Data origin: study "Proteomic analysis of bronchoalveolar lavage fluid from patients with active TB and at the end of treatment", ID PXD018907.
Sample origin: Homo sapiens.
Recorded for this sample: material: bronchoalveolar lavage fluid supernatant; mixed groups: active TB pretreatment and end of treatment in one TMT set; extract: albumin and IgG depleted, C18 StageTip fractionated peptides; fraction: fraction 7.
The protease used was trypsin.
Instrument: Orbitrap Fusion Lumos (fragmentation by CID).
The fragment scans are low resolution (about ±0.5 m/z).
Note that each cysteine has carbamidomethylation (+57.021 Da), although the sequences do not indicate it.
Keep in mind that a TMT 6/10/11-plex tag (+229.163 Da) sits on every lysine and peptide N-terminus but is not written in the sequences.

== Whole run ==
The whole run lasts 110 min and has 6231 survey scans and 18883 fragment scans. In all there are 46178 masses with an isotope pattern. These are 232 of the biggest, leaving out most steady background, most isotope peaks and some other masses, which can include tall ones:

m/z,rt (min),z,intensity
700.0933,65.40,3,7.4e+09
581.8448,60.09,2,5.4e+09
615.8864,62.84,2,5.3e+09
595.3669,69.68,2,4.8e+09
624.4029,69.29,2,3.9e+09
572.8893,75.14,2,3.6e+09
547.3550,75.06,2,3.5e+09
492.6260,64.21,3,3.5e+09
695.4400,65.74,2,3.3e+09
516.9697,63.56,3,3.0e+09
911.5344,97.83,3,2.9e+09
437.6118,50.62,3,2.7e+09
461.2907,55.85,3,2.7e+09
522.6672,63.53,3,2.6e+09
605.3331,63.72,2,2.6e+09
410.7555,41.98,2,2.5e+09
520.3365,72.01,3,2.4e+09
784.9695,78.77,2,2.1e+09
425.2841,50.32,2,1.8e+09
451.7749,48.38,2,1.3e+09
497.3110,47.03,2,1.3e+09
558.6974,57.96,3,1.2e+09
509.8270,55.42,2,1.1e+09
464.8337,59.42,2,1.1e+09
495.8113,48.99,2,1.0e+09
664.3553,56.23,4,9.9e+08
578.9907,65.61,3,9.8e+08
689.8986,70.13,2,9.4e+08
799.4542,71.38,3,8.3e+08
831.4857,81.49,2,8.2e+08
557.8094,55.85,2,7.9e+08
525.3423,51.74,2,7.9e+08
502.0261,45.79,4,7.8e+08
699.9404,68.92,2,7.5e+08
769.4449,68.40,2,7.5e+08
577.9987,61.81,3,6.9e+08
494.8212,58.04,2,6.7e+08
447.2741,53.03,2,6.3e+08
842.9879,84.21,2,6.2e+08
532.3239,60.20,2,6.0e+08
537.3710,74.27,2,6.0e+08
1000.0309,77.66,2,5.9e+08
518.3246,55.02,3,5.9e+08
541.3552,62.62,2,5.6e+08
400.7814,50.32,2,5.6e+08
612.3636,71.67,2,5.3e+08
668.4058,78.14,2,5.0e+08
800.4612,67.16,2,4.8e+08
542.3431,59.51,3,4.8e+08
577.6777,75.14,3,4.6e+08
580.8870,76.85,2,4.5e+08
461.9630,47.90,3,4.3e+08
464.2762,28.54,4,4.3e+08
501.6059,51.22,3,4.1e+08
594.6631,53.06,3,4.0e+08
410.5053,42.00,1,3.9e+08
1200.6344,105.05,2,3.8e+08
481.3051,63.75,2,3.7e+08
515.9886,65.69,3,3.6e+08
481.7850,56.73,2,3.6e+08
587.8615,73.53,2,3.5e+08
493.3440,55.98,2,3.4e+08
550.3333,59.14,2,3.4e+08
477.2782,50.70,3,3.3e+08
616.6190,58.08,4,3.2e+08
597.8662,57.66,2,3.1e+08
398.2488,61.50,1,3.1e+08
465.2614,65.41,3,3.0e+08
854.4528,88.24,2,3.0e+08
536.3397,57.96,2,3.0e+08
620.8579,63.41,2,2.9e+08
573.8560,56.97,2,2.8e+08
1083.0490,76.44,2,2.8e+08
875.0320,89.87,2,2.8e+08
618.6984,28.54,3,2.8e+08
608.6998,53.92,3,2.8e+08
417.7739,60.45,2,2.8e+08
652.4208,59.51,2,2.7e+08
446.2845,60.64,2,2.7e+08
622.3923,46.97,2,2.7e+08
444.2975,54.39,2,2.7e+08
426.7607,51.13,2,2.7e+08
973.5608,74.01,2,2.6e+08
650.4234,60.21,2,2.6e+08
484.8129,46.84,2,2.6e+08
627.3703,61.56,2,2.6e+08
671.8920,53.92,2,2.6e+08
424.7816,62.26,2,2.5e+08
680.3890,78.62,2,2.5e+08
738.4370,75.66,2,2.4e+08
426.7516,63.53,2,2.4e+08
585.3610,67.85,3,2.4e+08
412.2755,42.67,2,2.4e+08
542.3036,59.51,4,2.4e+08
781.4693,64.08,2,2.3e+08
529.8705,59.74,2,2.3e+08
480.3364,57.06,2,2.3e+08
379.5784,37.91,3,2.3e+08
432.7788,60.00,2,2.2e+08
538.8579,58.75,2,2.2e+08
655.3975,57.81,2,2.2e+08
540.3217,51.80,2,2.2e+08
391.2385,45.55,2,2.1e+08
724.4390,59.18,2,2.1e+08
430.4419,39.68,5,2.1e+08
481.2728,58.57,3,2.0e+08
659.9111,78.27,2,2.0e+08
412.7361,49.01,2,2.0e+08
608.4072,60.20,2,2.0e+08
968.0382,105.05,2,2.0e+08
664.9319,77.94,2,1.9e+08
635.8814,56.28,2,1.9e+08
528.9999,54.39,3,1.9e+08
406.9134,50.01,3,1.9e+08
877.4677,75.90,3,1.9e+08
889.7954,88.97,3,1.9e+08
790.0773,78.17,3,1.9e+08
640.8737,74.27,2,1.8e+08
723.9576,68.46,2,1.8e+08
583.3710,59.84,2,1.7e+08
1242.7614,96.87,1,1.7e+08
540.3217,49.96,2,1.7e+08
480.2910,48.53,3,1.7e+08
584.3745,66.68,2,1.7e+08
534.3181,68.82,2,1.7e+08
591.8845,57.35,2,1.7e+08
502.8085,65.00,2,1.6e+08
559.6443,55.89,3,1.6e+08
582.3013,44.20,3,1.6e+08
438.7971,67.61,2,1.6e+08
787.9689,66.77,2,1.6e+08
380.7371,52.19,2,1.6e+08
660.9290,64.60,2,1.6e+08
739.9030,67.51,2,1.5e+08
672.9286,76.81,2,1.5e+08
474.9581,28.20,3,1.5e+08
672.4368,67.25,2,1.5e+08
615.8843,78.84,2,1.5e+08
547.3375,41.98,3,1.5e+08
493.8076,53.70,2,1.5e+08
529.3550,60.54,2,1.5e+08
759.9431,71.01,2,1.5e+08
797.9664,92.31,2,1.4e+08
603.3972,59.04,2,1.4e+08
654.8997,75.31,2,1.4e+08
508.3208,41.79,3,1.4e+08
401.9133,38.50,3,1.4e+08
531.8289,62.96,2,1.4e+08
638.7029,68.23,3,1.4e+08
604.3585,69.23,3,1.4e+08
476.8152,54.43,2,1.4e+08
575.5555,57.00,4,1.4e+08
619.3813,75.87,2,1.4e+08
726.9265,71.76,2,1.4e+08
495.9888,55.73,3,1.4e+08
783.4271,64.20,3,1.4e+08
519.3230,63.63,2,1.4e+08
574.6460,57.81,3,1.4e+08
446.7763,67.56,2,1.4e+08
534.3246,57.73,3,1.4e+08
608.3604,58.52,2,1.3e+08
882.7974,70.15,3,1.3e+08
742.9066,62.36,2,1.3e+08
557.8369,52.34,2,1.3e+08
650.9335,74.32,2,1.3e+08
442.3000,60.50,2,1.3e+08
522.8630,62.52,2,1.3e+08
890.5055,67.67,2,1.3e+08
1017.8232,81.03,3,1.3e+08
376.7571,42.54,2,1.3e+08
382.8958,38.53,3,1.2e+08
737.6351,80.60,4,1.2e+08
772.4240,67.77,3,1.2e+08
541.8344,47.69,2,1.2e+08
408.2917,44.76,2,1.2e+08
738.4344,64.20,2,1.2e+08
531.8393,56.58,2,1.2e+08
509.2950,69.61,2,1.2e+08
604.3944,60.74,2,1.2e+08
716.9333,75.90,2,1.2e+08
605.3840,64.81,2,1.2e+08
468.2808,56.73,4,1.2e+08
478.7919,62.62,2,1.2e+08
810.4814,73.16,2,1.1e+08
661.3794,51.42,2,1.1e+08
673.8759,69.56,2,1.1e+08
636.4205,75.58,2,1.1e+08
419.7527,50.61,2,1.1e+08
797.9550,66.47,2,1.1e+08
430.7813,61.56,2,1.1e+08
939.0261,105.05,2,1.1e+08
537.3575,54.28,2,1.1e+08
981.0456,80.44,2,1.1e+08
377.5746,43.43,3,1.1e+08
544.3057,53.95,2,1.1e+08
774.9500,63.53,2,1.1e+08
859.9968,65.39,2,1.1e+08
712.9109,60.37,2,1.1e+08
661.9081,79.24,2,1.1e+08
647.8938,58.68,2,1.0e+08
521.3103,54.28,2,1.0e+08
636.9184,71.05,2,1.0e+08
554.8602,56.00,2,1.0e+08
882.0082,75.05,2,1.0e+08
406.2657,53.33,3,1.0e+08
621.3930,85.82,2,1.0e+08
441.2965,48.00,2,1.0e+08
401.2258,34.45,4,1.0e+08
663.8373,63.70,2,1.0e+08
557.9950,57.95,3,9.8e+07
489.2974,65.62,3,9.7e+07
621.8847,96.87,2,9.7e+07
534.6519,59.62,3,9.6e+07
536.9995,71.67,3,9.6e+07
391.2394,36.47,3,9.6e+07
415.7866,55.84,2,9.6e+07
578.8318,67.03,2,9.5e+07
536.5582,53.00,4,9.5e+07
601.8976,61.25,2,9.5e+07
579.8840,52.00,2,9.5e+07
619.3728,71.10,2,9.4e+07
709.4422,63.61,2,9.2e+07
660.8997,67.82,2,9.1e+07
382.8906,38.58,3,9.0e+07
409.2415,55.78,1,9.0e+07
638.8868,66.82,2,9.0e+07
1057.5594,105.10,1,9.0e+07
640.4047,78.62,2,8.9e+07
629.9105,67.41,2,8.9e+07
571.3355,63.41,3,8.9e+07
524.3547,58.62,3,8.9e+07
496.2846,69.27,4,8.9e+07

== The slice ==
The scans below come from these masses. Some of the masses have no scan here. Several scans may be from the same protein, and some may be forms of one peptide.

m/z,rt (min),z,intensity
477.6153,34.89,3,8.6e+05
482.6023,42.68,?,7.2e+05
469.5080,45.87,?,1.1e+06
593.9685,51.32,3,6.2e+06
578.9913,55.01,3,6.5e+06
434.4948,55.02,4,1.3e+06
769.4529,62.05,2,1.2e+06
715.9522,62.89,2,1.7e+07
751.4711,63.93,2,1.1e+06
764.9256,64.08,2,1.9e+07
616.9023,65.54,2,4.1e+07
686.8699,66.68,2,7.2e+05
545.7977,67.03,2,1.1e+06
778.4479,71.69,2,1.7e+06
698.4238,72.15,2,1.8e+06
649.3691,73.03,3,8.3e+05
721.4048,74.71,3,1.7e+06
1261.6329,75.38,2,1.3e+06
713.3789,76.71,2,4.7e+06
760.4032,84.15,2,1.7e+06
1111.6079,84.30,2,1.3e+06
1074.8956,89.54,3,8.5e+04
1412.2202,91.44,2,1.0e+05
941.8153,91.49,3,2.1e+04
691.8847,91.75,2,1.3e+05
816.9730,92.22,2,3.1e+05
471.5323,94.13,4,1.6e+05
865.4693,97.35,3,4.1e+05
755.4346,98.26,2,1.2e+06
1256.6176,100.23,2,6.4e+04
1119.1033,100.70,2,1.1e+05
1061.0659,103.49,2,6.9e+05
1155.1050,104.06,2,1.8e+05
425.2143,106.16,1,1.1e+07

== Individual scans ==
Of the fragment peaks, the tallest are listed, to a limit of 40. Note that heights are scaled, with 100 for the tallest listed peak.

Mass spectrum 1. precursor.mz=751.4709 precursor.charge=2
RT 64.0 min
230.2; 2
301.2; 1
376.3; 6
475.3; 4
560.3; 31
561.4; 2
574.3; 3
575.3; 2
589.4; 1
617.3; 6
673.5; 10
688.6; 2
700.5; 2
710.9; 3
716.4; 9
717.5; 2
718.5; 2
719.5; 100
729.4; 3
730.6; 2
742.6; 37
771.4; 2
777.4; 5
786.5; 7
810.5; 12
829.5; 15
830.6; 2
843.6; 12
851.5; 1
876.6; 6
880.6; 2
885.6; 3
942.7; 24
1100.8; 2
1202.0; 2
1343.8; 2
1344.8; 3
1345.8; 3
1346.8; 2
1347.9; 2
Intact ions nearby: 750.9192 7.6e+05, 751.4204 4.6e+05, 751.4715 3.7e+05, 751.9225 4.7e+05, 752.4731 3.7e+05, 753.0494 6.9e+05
Fragment annotation: 301.2 is b1+ | 376.3 is y1+ | 560.3 is y3+ | 561.4 is y3+ isotope | 617.3 is b4+ | 673.5 is y4+ | 716.4 is b5+ | 717.5 is b5+ isotope | 742.6 is precursor-H2O++ | 786.5 is y5+ | 829.5 is b6+ | 830.6 is b6+ isotope | 885.6 is y6+ | 942.7 is b7+ | 1100.8 is y8+
First choice: ATSQVLLPSK
Chance of being right: 99%

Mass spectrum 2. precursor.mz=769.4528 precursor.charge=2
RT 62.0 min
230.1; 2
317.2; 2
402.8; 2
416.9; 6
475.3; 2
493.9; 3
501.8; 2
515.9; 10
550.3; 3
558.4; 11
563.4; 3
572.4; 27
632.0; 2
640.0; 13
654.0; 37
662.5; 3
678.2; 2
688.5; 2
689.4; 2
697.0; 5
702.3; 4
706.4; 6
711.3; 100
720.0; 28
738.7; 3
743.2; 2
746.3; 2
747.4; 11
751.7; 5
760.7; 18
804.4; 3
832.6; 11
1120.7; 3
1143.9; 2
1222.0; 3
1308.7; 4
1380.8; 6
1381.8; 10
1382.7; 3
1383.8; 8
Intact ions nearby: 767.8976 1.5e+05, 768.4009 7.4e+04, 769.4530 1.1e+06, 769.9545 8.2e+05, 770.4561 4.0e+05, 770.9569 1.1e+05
Fragment annotation: 317.2 is b1+ | 475.3 is b3+ | 515.9 is b6++ | 572.4 is b7++ | 654.0 is b8++ | 688.5 is y6-H2O+ | 706.4 is y6+ | 711.3 is b9++ | 760.7 is precursor-H2O++ | 804.4 is a4+ | 832.6 is b4+ | 1120.7 is y8+ | 1143.9 is b7+ | 1222.0 is y9+
First choice: STGKPTLYNV
Chance of being right: 99%

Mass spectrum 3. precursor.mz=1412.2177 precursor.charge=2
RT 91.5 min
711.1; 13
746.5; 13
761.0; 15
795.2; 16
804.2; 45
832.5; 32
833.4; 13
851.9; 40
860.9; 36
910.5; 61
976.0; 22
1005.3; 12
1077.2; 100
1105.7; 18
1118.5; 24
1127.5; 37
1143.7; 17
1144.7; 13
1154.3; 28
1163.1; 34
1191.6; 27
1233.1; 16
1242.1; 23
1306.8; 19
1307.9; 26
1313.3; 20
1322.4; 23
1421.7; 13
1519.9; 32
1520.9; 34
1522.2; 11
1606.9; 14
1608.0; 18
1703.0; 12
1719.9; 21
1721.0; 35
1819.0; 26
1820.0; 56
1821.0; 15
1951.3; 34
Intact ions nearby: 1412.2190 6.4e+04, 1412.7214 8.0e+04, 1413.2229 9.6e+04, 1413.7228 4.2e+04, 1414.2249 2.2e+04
Fragment annotation: 804.2 is b11++ | 832.5 is b4+ | 833.4 is b4+ isotope | 860.9 is b12++ | 910.5 is b13++ | 1005.3 is y9+ | 1127.5 is b17++ | 1143.7 is b7+ | 1144.7 is b7+ isotope | 1163.1 is b18++ | 1306.8 is b8+ | 1519.9 is b10+ | 1520.9 is b10+ isotope | 1606.9 is b11+ | 1703.0 is b12-NH3+ | 1719.9 is b12+ | 1819.0 is b13+
First choice: STGKPTLYNVSLVMSDTAGTCY
Chance of being right: 99%

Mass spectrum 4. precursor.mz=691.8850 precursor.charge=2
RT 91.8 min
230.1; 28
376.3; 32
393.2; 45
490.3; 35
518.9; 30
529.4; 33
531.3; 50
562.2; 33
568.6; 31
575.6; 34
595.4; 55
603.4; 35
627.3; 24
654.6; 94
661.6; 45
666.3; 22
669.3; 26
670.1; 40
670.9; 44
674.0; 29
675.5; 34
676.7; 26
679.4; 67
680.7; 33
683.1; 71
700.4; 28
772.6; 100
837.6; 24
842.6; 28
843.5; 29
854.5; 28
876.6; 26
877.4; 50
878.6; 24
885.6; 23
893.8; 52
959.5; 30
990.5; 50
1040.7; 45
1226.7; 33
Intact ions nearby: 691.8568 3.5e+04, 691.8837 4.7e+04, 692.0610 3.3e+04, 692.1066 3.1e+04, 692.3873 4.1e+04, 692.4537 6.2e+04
Fragment annotation: 393.2 is y3+ | 529.4 is b3+ | 683.1 is precursor-H2O++ | 854.5 is y7+ | 876.6 is b6+ | 990.5 is b7+ | 1040.7 is y9+
First choice: IAN(deam)VFTNAFR
Chance of being right: 35%

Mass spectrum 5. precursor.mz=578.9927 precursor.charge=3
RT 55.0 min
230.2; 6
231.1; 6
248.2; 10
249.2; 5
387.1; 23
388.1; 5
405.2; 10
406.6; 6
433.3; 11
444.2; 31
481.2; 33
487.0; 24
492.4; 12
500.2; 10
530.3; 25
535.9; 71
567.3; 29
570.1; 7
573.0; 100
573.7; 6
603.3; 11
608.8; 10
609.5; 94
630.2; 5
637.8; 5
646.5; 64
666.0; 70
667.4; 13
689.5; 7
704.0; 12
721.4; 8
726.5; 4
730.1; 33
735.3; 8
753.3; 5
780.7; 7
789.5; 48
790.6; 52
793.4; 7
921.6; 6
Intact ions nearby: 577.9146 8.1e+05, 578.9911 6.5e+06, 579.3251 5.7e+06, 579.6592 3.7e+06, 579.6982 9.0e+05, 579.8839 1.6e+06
Fragment annotation: 433.3 is y2+ | 444.2 is b2+ | 530.3 is y3+ | 573.0 is precursor-H2O+++ | 603.3 is b7++ | 630.2 is b3+ | 646.5 is y8++ | 704.0 is y9++ | 793.4 is b4+ | 921.6 is b5+
First choice: VDWYQQRPGK
Chance of being right: 99%

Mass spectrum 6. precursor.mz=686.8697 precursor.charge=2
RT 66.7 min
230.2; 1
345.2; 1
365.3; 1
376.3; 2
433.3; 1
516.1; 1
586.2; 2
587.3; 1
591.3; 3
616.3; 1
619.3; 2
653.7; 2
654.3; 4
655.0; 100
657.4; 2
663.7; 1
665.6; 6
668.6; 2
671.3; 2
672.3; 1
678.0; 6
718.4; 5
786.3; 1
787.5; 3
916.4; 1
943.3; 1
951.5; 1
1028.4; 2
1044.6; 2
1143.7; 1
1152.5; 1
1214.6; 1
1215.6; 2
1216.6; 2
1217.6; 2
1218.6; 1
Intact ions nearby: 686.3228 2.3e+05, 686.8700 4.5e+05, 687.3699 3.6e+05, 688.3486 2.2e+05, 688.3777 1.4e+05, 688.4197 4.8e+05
Fragment annotation: 433.3 is y2+ | 619.3 is y3+ | 678.0 is precursor-H2O++ | 718.4 is y4+
First choice: YM(ox)DVWGK
Chance of being right: 85%

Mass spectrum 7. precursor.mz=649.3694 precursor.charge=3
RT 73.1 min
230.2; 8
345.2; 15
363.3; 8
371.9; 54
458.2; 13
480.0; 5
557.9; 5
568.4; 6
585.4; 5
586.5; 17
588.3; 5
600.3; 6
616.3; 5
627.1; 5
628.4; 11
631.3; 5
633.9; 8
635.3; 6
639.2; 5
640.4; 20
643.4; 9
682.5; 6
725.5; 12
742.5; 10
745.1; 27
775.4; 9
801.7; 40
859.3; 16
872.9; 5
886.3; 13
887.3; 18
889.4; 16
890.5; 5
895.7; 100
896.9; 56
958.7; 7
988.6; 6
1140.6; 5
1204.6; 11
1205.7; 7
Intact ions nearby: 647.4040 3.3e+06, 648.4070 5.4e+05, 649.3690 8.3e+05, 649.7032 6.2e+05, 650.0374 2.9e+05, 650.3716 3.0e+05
Fragment annotation: 345.2 is b1+ | 371.9 is y4++ | 458.2 is b2+ | 480.0 is y6++ | 557.9 is y8++ | 586.5 is y9++ | 616.3 is a3+ | 628.4 is y3-NH3+ | 725.5 is y4-NH3+ | 742.5 is y4+ | 745.1 is y11++ | 775.4 is b4+ | 801.7 is y12++ | 886.3 is b12++ | 889.4 is b6+ | 890.5 is b6+ isotope | 958.7 is y6+ | 988.6 is b7+ | 1204.6 is b9+ | 1205.7 is b9+ isotope
First choice: DIWMGGVSEPLKR
Chance of being right: 99%

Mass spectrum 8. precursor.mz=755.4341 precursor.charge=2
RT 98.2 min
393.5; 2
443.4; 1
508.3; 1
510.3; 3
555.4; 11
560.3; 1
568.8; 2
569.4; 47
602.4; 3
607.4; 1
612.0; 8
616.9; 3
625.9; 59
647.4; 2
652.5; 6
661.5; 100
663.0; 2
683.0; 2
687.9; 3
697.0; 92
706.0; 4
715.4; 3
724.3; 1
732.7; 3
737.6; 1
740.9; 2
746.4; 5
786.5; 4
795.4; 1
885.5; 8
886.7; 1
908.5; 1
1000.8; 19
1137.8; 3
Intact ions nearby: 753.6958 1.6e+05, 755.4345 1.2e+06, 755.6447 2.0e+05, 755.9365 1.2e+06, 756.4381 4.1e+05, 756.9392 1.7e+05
Fragment annotation: 510.3 is y5+ | 569.4 is b8++ | 602.4 is b3+ | 625.9 is b9++ | 661.5 is b10++ | 697.0 is b11++ | 715.4 is b4+ | 746.4 is precursor-H2O++ | 786.5 is b5+ | 885.5 is b6+ | 886.7 is b6+ isotope | 1000.8 is b7+ | 1137.8 is b8+
First choice: SWVLAVDHLAAV
Chance of being right: 99%

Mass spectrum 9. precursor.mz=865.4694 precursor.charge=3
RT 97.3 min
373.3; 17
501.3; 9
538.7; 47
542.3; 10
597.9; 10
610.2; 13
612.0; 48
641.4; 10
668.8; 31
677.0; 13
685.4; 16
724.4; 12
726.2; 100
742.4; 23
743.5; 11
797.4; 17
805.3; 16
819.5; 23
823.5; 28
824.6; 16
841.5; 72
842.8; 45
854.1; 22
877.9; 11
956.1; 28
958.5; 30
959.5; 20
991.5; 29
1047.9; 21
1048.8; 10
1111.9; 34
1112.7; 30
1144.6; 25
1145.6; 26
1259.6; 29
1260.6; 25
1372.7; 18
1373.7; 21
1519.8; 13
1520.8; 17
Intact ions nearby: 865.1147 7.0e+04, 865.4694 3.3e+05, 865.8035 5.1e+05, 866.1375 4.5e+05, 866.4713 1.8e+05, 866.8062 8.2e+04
Fragment annotation: 373.3 is y3+ | 501.3 is y4+ | 538.7 is b8++ | 542.3 is b3+ | 612.0 is b9++ | 641.4 is b4+ | 668.8 is b10++ | 685.4 is y6+ | 724.4 is b5-H2O+ | 726.2 is b11++ | 742.4 is b5+ | 743.5 is b5+ isotope | 797.4 is y7-NH3+ | 823.5 is b6-H2O+ | 824.6 is b6-H2O+ isotope | 841.5 is b6+ | 877.9 is y15++ | 958.5 is y9+ | 959.5 is y9+ isotope | 991.5 is b16++ | 1047.9 is b17++ | 1111.9 is b18++ | 1144.6 is y10+ | 1259.6 is y11+ | 1260.6 is y11+ isotope | 1372.7 is y12+ | 1519.8 is y13+
First choice: ALQVTVPHFLDWSGEALQPTR
Chance of being right: 99%

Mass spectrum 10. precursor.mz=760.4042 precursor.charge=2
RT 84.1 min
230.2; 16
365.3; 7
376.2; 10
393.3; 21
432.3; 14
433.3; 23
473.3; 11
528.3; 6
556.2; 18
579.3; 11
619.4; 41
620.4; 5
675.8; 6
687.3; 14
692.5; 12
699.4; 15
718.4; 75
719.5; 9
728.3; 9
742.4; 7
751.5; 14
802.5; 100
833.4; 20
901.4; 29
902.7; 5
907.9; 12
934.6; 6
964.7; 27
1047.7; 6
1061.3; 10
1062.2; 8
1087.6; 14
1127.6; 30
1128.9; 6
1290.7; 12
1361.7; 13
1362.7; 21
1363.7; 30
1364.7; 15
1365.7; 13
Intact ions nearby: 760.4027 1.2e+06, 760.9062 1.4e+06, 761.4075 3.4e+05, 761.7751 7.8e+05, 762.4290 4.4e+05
Compared with scan 6, this peptide measures about 147.07 Da heavier. Recurring here: that scan's y2+, y3+ and y4+.
Fragment annotation: 365.3 is a1+ | 376.2 is y1+ | 393.3 is b1+ | 433.3 is y2+ | 528.3 is a2+ | 556.2 is b2+ | 619.4 is y3+ | 620.4 is y3+ isotope | 687.3 is b3+ | 718.4 is y4+ | 719.5 is y4+ isotope | 751.5 is precursor-H2O++ | 802.5 is b4+ | 833.4 is y5+ | 901.4 is b5+ | 964.7 is y6+ | 1087.6 is b6+ | 1127.6 is y7+
First choice: YYMDVWGK
Chance of being right: 99%

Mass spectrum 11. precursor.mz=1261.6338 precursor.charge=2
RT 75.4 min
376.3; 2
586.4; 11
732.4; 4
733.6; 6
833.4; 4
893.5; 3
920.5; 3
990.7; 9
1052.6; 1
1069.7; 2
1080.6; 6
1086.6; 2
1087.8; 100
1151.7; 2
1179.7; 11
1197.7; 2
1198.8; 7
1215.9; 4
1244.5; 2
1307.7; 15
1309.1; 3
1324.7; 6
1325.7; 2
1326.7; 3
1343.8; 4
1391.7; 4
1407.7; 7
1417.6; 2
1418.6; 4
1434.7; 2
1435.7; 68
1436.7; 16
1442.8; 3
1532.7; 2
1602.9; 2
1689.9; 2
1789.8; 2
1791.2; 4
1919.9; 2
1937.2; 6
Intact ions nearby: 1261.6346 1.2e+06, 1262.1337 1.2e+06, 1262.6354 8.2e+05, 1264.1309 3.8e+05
Fragment annotation: 376.3 is y1+ | 586.4 is y3+ or b3-NH3+ | 732.4 is b4+ | 733.6 is y4+ | 833.4 is b5+ | 893.5 is y5+ | 920.5 is b6+ | 990.7 is y6+ | 1052.6 is a7+ | 1069.7 is y7-H2O+ | 1080.6 is b7+ | 1087.8 is y7+ | 1179.7 is b8+ | 1198.8 is y8-NH3+ | 1215.9 is y8+ | 1307.7 is b9+ | 1326.7 is y9-NH3+ | 1343.8 is y9+ | 1407.7 is a10+ | 1417.6 is b10-H2O+ | 1418.6 is b10-NH3+ | 1435.7 is b10+ | 1436.7 is b10+ isotope | 1442.8 is y10+ | 1532.7 is b11+ | 1602.9 is y11+ | 1689.9 is y12+ | 1789.8 is b13+ | 1791.2 is y13+
First choice: VNCETSCVQQPPCFPLK
Chance of being right: 99%

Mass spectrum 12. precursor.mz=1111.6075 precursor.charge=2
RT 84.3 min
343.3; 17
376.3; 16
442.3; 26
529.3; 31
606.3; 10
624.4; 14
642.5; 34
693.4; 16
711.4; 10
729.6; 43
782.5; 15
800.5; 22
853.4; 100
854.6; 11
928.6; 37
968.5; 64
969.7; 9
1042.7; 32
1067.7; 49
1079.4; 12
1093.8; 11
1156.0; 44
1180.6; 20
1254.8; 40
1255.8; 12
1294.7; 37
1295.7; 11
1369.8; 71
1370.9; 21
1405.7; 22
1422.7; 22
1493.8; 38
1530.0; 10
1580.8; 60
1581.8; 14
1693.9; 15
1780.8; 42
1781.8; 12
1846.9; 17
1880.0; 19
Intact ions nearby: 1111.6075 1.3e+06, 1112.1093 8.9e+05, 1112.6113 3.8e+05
Fragment annotation: 343.3 is b1+ | 376.3 is y1+ | 442.3 is b2+ | 529.3 is b3+ | 606.3 is y3+ | 624.4 is b4-H2O+ | 642.5 is b4+ | 693.4 is y4+ | 711.4 is b5-H2O+ | 729.6 is b5+ | 782.5 is b6-H2O+ | 800.5 is b6+ | 853.4 is y5+ | 854.6 is y5+ isotope | 928.6 is b7+ | 968.5 is y6+ | 1042.7 is b8+ | 1067.7 is y7+ | 1180.6 is y8+ | 1254.8 is b10+ | 1255.8 is b10+ isotope | 1294.7 is y9+ | 1295.7 is y9+ isotope | 1369.8 is b11+ | 1370.9 is b11+ isotope | 1405.7 is y10-NH3+ | 1422.7 is y10+ | 1493.8 is y11+ | 1580.8 is y12+ | 1581.8 is y12+ isotope | 1693.9 is y13+ | 1780.8 is y14+ | 1781.8 is y14+ isotope | 1846.9 is b15+ | 1880.0 is y15+
First choice: LVSLSAQNLVDCSTEK
Chance of being right: 99%

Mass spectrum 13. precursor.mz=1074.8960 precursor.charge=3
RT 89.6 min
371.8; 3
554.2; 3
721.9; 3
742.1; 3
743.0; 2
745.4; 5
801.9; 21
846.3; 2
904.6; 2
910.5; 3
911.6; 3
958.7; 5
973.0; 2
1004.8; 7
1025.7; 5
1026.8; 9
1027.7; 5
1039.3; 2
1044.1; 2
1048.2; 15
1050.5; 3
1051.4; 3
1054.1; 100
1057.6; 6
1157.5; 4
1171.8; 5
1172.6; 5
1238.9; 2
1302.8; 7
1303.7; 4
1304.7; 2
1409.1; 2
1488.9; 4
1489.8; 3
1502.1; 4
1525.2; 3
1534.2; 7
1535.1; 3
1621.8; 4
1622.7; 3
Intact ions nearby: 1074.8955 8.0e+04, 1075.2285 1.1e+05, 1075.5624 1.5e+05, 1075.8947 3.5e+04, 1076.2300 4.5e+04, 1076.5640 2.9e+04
Relative to scan 7, this peptide measures about 1276.58 Da heavier. Recurring here: that scan's y4++, y6+ and y12++. Moved by the same mass: that scan's b1+ to 1621.8 (b12+ here).
Fragment annotation: 371.8 is y4++ | 801.9 is y12++ | 910.5 is b5+ | 958.7 is y6+ | 1026.8 is b15++ | 1057.6 is y7+ | 1171.8 is y9+ | 1172.6 is y9+ isotope | 1238.9 is y20++ | 1488.9 is y11+ | 1621.8 is b12+ | 1622.7 is b12+ isotope
First choice: LM(ox)EQYGTPNNIDIWMGGVSEPLKR
Chance of being right: 90%

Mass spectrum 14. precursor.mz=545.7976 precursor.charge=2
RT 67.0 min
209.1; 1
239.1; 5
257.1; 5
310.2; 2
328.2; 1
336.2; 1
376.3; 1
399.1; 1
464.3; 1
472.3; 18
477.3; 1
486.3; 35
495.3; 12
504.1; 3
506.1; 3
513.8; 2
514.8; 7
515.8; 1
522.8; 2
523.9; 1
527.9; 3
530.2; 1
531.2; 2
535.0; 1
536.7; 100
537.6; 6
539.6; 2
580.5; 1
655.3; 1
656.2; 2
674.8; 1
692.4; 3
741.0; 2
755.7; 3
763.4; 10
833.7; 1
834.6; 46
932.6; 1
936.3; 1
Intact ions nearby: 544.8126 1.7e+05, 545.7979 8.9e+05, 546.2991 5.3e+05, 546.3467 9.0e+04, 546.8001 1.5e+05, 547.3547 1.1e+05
Fragment annotation: 239.1 is y2-H2O+ | 257.1 is y2+ | 328.2 is y3+ | 486.3 is b6++ | 536.7 is precursor-H2O++ | 692.4 is b3+ | 763.4 is b4+ | 834.6 is b5+
First choice: YLWAAHT
Chance of being right: 98%

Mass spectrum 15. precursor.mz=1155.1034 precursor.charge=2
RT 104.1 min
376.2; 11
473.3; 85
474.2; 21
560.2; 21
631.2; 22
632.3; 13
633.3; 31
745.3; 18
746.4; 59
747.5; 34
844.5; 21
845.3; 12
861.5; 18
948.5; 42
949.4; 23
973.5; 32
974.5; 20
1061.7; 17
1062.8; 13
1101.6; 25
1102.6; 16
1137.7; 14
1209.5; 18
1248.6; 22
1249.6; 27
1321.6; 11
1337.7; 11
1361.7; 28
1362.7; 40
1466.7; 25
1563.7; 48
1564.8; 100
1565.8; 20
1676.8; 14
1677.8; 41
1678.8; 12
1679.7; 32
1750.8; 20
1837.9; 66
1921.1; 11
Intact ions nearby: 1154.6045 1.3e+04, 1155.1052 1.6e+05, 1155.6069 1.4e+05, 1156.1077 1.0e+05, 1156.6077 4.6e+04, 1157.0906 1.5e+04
Fragment annotation: 376.2 is y1+ | 473.3 is y2+ | 474.2 is y2+ isotope | 560.2 is b3+ | 631.2 is b4+ | 633.3 is y3+ | 745.3 is b6+ | 746.4 is y4+ | 747.5 is y4+ isotope | 844.5 is b7+ | 845.3 is b7+ isotope | 861.5 is y5+ | 948.5 is y6+ | 949.4 is y6+ isotope | 973.5 is b8+ | 974.5 is b8+ isotope | 1061.7 is y7+ | 1062.8 is y7+ isotope | 1101.6 is b9+ | 1102.6 is b9+ isotope | 1248.6 is b10+ | 1361.7 is b11+ | 1563.7 is b13+ | 1564.8 is y11+ | 1565.8 is y11+ isotope | 1676.8 is b14+
First choice: CGLAGGVEQFISDICPK
Chance of being right: 99%

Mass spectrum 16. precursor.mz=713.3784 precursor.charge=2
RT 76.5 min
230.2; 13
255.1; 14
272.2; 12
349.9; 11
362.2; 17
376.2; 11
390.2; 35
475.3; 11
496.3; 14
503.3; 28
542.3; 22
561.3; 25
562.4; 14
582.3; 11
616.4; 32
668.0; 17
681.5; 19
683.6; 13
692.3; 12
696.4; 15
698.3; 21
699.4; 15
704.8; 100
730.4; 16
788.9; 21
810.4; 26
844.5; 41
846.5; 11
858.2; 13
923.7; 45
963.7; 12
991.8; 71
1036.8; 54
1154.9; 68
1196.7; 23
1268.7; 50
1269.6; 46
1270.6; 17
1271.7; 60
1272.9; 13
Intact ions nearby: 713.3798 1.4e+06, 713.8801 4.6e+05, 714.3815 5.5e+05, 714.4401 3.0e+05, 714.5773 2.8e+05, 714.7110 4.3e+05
Fragment annotation: nothing assigned
First choice: unidentified

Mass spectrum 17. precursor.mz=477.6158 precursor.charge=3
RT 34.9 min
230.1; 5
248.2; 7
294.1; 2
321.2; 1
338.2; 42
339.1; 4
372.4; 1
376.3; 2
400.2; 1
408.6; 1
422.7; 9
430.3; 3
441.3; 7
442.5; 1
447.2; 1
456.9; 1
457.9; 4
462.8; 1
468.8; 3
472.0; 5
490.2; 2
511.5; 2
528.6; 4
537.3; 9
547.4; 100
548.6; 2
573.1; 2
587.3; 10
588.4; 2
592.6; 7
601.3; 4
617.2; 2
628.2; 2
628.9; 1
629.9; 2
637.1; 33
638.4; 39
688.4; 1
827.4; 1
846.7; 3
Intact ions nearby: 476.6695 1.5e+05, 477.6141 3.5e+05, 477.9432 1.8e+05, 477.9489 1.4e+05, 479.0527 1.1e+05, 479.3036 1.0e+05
Fragment annotation: 376.3 is y1+ | 422.7 is y5++ or b6++ | 430.3 is b2+ | 457.9 is y6++ | 537.3 is y8++
First choice: EASARVDPK
Chance of being right: 75%

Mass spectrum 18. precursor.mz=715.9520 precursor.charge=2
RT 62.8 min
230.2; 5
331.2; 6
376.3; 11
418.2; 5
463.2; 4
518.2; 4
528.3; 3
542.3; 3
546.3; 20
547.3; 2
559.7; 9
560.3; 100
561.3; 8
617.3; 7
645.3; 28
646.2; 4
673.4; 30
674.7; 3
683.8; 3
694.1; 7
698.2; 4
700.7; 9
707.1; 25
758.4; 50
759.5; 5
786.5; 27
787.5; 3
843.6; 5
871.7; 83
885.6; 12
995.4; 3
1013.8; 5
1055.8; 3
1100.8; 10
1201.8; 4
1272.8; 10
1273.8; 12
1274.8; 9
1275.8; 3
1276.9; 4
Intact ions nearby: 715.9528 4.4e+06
Compared with scan 1, the neutral mass is about 71.04 Da lighter. Recurring here: scan 1's y1+, y3+, y4+, y5+, y6+ and y8+. Moved by the same mass: scan 1's b4+ to 546.3 (b3+ here), b5+ to 645.3 (b4+ here), b6+ to 758.4 (b5+ here), b7+ to 871.7 (b6+ here).
Fragment annotation: 331.2 is b1+ | 376.3 is y1+ | 418.2 is b2+ | 463.2 is y2+ | 518.2 is a3+ | 528.3 is b3-H2O+ | 542.3 is y3-H2O+ | 546.3 is b3+ | 547.3 is b3+ isotope | 560.3 is y3+ | 561.3 is y3+ isotope | 617.3 is a4+ | 645.3 is b4+ | 646.2 is b4+ isotope | 673.4 is y4+ | 707.1 is precursor-H2O++ | 758.4 is b5+ | 759.5 is b5+ isotope | 786.5 is y5+ | 787.5 is y5+ isotope | 843.6 is a6+ | 871.7 is b6+ | 885.6 is y6+ | 1013.8 is y7+ | 1055.8 is b8+ | 1100.8 is y8+
First choice: TSQVLLPSK
Chance of being right: 99%

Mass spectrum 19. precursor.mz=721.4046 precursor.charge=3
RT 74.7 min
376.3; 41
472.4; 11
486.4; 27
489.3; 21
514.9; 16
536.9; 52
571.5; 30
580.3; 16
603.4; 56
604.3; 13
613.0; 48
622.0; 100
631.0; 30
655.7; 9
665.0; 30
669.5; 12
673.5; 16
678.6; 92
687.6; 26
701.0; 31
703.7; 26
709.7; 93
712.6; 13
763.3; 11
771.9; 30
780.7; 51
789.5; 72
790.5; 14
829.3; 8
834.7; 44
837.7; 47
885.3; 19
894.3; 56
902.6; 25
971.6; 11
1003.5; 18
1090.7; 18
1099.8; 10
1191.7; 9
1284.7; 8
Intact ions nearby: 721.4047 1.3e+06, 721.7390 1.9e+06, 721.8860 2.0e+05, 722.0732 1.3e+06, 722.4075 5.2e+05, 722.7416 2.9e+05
Fragment annotation: 376.3 is y1+ | 472.4 is y2-NH3+ | 486.4 is b6++ | 489.3 is y2+ | 536.9 is b7++ | 571.5 is b8-H2O++ | 580.3 is b8++ | 603.4 is y3+ | 604.3 is y3+ isotope | 622.0 is b9-H2O++ | 631.0 is b9++ | 665.0 is y10++ | 678.6 is b10-H2O++ | 687.6 is b10++ | 763.3 is b4+ | 780.7 is b12++ | 789.5 is y5+ | 790.5 is y5+ isotope | 829.3 is y13++ | 837.7 is b13++ | 894.3 is b14++ | 902.6 is y6+ | 971.6 is b6+ | 1003.5 is y7+ | 1090.7 is y8+ | 1191.7 is y9+
First choice: YLWAAHTSTLADNIK
Chance of being right: 99%

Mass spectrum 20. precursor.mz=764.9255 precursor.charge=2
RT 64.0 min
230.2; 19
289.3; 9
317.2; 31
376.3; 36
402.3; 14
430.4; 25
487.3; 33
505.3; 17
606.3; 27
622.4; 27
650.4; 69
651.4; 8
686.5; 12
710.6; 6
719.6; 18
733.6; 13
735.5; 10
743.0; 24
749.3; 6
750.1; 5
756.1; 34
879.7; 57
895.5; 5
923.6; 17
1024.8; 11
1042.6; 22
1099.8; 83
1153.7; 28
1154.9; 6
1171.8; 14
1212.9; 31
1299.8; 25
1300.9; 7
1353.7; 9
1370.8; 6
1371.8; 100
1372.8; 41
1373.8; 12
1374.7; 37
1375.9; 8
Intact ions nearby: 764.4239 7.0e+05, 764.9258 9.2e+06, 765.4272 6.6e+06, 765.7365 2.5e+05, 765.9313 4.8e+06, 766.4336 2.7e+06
Fragment annotation: 289.3 is a1+ | 317.2 is b1+ | 376.3 is y1+ | 402.3 is a2+ | 430.4 is b2+ | 487.3 is b3+ | 505.3 is y2+ | 606.3 is y3+ | 622.4 is a4+ | 650.4 is b4+ | 651.4 is b4+ isotope | 735.5 is a5+ | 749.3 is y4-NH3+ | 756.1 is precursor-H2O++ | 879.7 is y5+ | 895.5 is a6+ | 923.6 is b6+ | 1042.6 is y6+ | 1099.8 is y7+ | 1153.7 is b8+ | 1212.9 is y8+
First choice: SIGYLCTEK
Chance of being right: 99%

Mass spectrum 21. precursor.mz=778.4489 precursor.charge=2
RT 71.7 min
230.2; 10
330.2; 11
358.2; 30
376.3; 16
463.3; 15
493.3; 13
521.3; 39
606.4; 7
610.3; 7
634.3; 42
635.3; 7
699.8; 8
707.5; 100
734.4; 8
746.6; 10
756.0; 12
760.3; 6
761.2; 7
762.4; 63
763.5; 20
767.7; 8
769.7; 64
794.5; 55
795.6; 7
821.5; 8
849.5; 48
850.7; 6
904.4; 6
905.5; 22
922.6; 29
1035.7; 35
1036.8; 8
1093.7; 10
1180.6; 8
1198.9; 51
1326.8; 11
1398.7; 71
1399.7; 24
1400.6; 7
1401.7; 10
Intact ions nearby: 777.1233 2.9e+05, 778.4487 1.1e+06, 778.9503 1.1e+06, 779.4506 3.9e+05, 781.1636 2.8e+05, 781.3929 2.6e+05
Fragment annotation: 330.2 is a1+ | 358.2 is b1+ | 376.3 is y1+ | 463.3 is y2+ | 493.3 is a2+ | 521.3 is b2+ | 606.4 is a3+ | 610.3 is y3+ | 634.3 is b3+ | 635.3 is b3+ isotope | 707.5 is y4+ | 734.4 is a4+ | 762.4 is b4+ | 763.5 is b4+ isotope | 769.7 is precursor-H2O++ | 794.5 is y5+ | 795.6 is y5+ isotope | 821.5 is a5+ | 849.5 is b5+ | 850.7 is b5+ isotope | 904.4 is y6-H2O+ | 905.5 is y6-NH3+ | 922.6 is y6+ | 1035.7 is y7+ | 1036.8 is y7+ isotope | 1093.7 is b7+ | 1180.6 is b8+ | 1198.9 is y8+
First choice: QYLQSPFSK
Chance of being right: 99%

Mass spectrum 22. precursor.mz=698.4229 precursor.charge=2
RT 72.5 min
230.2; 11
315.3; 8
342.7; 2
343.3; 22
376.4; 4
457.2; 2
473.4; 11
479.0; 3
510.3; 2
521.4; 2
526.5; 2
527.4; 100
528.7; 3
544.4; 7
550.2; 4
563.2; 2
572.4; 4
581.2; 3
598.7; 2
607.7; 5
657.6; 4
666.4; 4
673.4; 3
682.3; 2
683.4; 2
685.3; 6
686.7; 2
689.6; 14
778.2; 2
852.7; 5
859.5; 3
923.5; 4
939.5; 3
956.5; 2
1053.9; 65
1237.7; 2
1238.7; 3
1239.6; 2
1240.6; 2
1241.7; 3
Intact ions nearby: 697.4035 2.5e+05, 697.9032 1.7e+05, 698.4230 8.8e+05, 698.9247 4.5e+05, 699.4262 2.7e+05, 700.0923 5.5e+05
Fragment annotation: 315.3 is a1+ | 343.3 is b1+ | 376.4 is y1+ | 473.4 is y2+ | 479.0 is y6++ | 526.5 is y3-H2O+ | 527.4 is y7++ | 544.4 is y3+ | 673.4 is y4+ | 689.6 is precursor-H2O++ | 852.7 is b5+ | 859.5 is y5+ | 923.5 is b6+ | 939.5 is y6-NH3+ | 956.5 is y6+ | 1053.9 is y7+
First choice: IPPWEAPK
Chance of being right: 99%

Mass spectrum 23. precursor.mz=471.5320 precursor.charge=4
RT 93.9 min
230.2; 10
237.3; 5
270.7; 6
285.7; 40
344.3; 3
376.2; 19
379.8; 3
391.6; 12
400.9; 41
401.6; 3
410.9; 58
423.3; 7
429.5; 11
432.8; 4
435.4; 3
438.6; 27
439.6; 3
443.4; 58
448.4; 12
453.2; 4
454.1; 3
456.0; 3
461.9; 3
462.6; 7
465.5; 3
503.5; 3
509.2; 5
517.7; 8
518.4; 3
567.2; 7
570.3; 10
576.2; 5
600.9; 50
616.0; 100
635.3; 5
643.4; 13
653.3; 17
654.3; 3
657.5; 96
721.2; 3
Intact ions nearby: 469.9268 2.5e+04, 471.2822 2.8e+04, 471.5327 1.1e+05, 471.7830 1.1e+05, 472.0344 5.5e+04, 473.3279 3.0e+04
Fragment annotation: 285.7 is y3++ | 344.3 is b1+ | 376.2 is y1+ | 443.4 is b2+ | 517.7 is y7++ or b8++ | 567.2 is y8++ | 570.3 is y3+ | 600.9 is b9++ | 616.0 is y9++ | 635.3 is b4-H2O+ | 653.3 is b4+ | 654.3 is b4+ isotope | 657.5 is b10++ | 721.2 is y11++
First choice: NVPLPVIAELPPK with a calcium ion in place of two protons (+37.947 Da) (unlocalised)
Chance of being right: 90%

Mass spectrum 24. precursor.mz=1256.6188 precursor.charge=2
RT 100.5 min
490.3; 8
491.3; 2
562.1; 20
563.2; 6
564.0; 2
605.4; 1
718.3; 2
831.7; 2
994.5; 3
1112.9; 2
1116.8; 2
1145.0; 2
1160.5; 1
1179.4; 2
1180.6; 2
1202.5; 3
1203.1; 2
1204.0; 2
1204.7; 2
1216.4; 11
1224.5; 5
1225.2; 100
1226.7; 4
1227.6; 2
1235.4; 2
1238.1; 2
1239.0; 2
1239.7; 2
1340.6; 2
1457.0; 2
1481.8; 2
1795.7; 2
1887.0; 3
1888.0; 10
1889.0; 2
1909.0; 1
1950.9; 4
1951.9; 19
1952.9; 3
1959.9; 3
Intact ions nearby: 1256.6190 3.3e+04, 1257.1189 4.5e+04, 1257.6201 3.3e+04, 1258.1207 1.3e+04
Fragment annotation: 490.3 is y2+ | 491.3 is y2+ isotope | 562.1 is b3+ | 563.2 is b3+ isotope | 605.4 is y3+ | 994.5 is y6+ | 1950.9 is y15+
First choice: GCN(deam)GGFM(ox)TTAFQYIIDNK
Chance of being right: 65%

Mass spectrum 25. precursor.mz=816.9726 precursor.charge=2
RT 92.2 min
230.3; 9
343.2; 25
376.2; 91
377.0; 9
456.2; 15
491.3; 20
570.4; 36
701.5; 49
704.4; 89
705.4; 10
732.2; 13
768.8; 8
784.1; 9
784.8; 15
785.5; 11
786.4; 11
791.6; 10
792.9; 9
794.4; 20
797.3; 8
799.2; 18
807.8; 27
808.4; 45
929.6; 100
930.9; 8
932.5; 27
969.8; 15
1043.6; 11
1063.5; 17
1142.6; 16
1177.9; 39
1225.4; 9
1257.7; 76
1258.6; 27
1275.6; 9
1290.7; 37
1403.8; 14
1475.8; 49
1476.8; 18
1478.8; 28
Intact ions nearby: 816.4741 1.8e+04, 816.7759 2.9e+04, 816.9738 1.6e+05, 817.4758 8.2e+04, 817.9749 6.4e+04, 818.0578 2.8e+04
Fragment annotation: 343.2 is b1+ | 376.2 is y1+ | 456.2 is b2+ | 491.3 is y2+ | 570.4 is b3+ | 701.5 is b4+ | 704.4 is y4+ | 705.4 is y4+ isotope | 808.4 is precursor-H2O++ | 929.6 is b6+ | 932.5 is y6+ | 1043.6 is b7+ | 1063.5 is y7+ | 1142.6 is b8+ | 1177.9 is y8+ | 1257.7 is b9+ | 1258.6 is b9+ isotope | 1290.7 is y9+
First choice: LLNMLDNVDK
Chance of being right: 99%

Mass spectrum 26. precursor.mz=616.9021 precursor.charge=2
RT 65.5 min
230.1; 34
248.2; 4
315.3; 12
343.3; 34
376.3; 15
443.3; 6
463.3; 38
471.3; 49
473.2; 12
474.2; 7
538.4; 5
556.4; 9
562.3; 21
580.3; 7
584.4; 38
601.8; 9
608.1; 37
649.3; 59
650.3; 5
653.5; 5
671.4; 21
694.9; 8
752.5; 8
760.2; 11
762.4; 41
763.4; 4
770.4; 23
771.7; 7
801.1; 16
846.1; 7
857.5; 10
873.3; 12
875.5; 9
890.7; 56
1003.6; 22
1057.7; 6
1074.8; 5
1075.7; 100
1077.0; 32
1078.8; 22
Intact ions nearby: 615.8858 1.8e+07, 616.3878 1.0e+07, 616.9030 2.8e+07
Fragment annotation: 315.3 is a1+ | 343.3 is b1+ | 376.3 is y1+ | 443.3 is a2+ | 463.3 is y2+ | 471.3 is b2+ | 556.4 is a3+ | 562.3 is y3+ | 584.4 is b3+ | 608.1 is precursor-H2O++ | 649.3 is y4+ | 650.3 is y4+ isotope | 653.5 is b4-H2O+ | 671.4 is b4+ | 752.5 is b5-H2O+ | 762.4 is y5+ | 763.4 is y5+ isotope | 770.4 is b5+ | 857.5 is b6+ | 890.7 is y6+
First choice: LQLSVSK
Chance of being right: 99%

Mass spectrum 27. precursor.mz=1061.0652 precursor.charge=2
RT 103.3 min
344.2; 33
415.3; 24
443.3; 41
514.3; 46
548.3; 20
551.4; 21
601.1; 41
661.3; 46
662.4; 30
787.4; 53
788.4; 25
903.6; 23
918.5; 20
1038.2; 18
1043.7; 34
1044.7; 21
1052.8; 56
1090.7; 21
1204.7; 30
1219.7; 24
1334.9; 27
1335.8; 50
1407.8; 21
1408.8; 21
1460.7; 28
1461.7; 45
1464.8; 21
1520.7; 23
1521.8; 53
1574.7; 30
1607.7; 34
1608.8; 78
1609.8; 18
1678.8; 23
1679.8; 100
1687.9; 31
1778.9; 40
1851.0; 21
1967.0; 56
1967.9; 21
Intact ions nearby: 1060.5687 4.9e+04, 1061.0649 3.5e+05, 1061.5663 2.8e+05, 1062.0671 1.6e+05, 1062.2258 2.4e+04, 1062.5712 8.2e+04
Fragment annotation: 344.2 is b1+ | 415.3 is a2+ | 443.3 is b2+ | 514.3 is b3+ | 548.3 is y4+ | 661.3 is y5+ | 787.4 is b6+ | 788.4 is b6+ isotope | 903.6 is y7+ | 918.5 is b7+ | 1334.9 is y11+ | 1460.7 is b12+ | 1520.7 is y13+ | 1607.7 is y14+ | 1678.8 is y15+
First choice: NVASGEMNSVLEILYPR
Chance of being right: 99%

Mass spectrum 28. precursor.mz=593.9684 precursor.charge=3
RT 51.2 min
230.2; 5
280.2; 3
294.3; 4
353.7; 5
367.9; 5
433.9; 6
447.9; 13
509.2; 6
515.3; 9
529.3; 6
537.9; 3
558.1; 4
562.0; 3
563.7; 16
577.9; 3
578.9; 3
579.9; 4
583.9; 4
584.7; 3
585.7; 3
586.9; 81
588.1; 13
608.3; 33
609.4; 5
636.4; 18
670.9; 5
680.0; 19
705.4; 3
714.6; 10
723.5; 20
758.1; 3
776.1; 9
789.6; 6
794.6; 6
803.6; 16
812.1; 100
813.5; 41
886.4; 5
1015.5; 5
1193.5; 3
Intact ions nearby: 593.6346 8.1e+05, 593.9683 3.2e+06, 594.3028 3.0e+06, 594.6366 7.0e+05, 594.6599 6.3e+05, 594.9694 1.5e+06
Fragment annotation: 294.3 is b1++ | 367.9 is b2++ | 447.9 is b3++ | 509.2 is y4+ | 529.3 is b4++ | 577.9 is b5-H2O++ | 586.9 is b5++ | 608.3 is y5+ | 609.4 is y5+ isotope | 636.4 is b6++ | 670.9 is b7-H2O++ | 680.0 is b7++ | 705.4 is y6-H2O+ | 714.6 is b8-H2O++ | 723.5 is b8++ or y6+ | 794.6 is b9-H2O++ | 803.6 is b9++ | 886.4 is y7+ | 1193.5 is y9+
First choice: KFCYDVSSCR
Chance of being right: 99%

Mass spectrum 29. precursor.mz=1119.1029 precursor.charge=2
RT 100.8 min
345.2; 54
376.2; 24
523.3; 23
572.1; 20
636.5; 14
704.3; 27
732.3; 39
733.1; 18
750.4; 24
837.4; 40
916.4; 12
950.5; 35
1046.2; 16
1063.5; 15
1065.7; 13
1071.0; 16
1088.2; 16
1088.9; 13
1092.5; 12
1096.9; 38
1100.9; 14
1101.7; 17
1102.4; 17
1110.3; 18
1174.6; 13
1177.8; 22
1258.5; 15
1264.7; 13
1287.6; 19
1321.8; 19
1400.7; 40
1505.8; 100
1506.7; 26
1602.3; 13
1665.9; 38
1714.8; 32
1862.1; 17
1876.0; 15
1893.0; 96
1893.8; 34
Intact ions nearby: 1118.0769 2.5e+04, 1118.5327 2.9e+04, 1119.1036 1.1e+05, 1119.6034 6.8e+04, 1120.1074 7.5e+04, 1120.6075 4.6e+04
Fragment annotation: 345.2 is b1+ | 376.2 is y1+ | 523.3 is y2+ | 572.1 is b3+ | 636.5 is y3+ | 704.3 is a4+ | 732.3 is b4+ | 733.1 is b4+ isotope | 750.4 is y4+ | 837.4 is y5+ | 916.4 is b6+ | 950.5 is y6+ | 1063.5 is y7+ | 1110.3 is precursor-H2O++ | 1174.6 is b9+ | 1177.8 is y8+ | 1264.7 is y9+ | 1287.6 is b10+ | 1321.8 is y10+ | 1400.7 is b11+ | 1505.8 is y12+ | 1506.7 is y12+ isotope | 1665.9 is y13+ | 1714.8 is b14+ | 1862.1 is b15+ | 1876.0 is y15-NH3+ | 1893.0 is y15+ | 1893.8 is y15+ isotope
First choice: N(deam)NLCPSGSNIISNLFK
Chance of being right: 85%
Runners-up: NN(deam)LCPSGSNIISNLFK (confidence 15%)
Too few site-determining ions to place the modification firmly.

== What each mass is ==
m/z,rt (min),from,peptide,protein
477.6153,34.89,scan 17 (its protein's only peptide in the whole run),EASARVDPK (uncertain),"SLC12A3, if the peptide is right (rests on one peptide)"
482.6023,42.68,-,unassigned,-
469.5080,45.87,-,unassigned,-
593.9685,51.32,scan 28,KFCYDVSSCR,LEG1
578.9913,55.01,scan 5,VDWYQQRPGK,IGLV9-49
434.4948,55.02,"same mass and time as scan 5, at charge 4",VDWYQQRPGK,IGLV9-49
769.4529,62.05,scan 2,STGKPTLYNV,Immunoglobulin mu heavy chain (P0DOX6)
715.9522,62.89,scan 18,TSQVLLPSK,Immunoglobulin mu heavy chain (P0DOX6) (or a close relative)
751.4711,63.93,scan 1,ATSQVLLPSK,Immunoglobulin mu heavy chain (P0DOX6) (or a close relative)
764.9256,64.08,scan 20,SIGYLCTEK,LEG1
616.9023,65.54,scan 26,LQLSVSK,BPIFB2
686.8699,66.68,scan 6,YM(ox)DVWGK,Immunoglobulin mu heavy chain (P0DOX6)
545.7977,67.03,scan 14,YLWAAHT,LEG1
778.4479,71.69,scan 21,QYLQSPFSK,LEG1
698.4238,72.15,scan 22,IPPWEAPK,F12
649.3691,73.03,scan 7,DIWMGGVSEPLKR,MPO
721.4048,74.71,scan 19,YLWAAHTSTLADNIK,LEG1
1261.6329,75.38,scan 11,VNCETSCVQQPPCFPLK,MPO
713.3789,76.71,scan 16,unassigned,-
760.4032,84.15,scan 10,YYMDVWGK,Immunoglobulin mu heavy chain (P0DOX6)
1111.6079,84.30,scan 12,LVSLSAQNLVDCSTEK,CTSS
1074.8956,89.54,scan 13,LM(ox)EQYGTPNNIDIWMGGVSEPLKR,MPO
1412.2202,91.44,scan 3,STGKPTLYNVSLVMSDTAGTCY,Immunoglobulin mu heavy chain (P0DOX6)
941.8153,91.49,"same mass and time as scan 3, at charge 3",STGKPTLYNVSLVMSDTAGTCY,Immunoglobulin mu heavy chain (P0DOX6)
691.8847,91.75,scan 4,IAN(deam)VFTNAFR (only a guess),"MPO, if the peptide is right"
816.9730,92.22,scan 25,LLNMLDNVDK,LEG1
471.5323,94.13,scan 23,"NVPLPVIAELPPK plus a calcium ion in place of two protons (+37.947 Da), site not determined",Immunoglobulin mu heavy chain (P0DOX6) (or a close relative)
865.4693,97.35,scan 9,ALQVTVPHFLDWSGEALQPTR,BPIFB2
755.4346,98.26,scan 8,SWVLAVDHLAAV,LEG1
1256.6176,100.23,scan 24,GCN(deam)GGFM(ox)TTAFQYIIDNK (uncertain),"CTSS, if the peptide is right"
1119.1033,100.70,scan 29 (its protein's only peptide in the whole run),N(deam)NLCPSGSNIISNLFK (site uncertain),CD81 (rests on one peptide)
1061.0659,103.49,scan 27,NVASGEMNSVLEILYPR,CRTAC1
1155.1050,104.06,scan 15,CGLAGGVEQFISDICPK,CD9
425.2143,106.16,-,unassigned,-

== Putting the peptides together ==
- Scans 1, 2, 3, 6, 10, 18 and 23: 7 peptides of Immunoglobulin mu heavy chain (P0DOX6). These scans cover residues 111-118, 192-201, 225-237 and 555-576 of its 576 residues. 3 of the peptides could also come from a close relative.
- Scans 7, 11 and 13: 3 peptides of Myeloperoxidase (MPO, P05164). These scans cover residues 279-295 and 630-653 of its 745 residues. Scan 4 may belong here too.
- Scans 8, 14, 19, 20, 21, 25 and 28: 7 peptides of Protein LEG1 homolog (LEG1, Q6P5S2). These scans cover residues 167-176, 191-199, 206-220, 239-250 and 293-311 of its 330 residues.
- Scans 9 and 26: 2 peptides of BPI fold-containing family B member 2 (BPIFB2, Q8N4F0). These scans cover residues 48-68 and 366-372 of its 458 residues.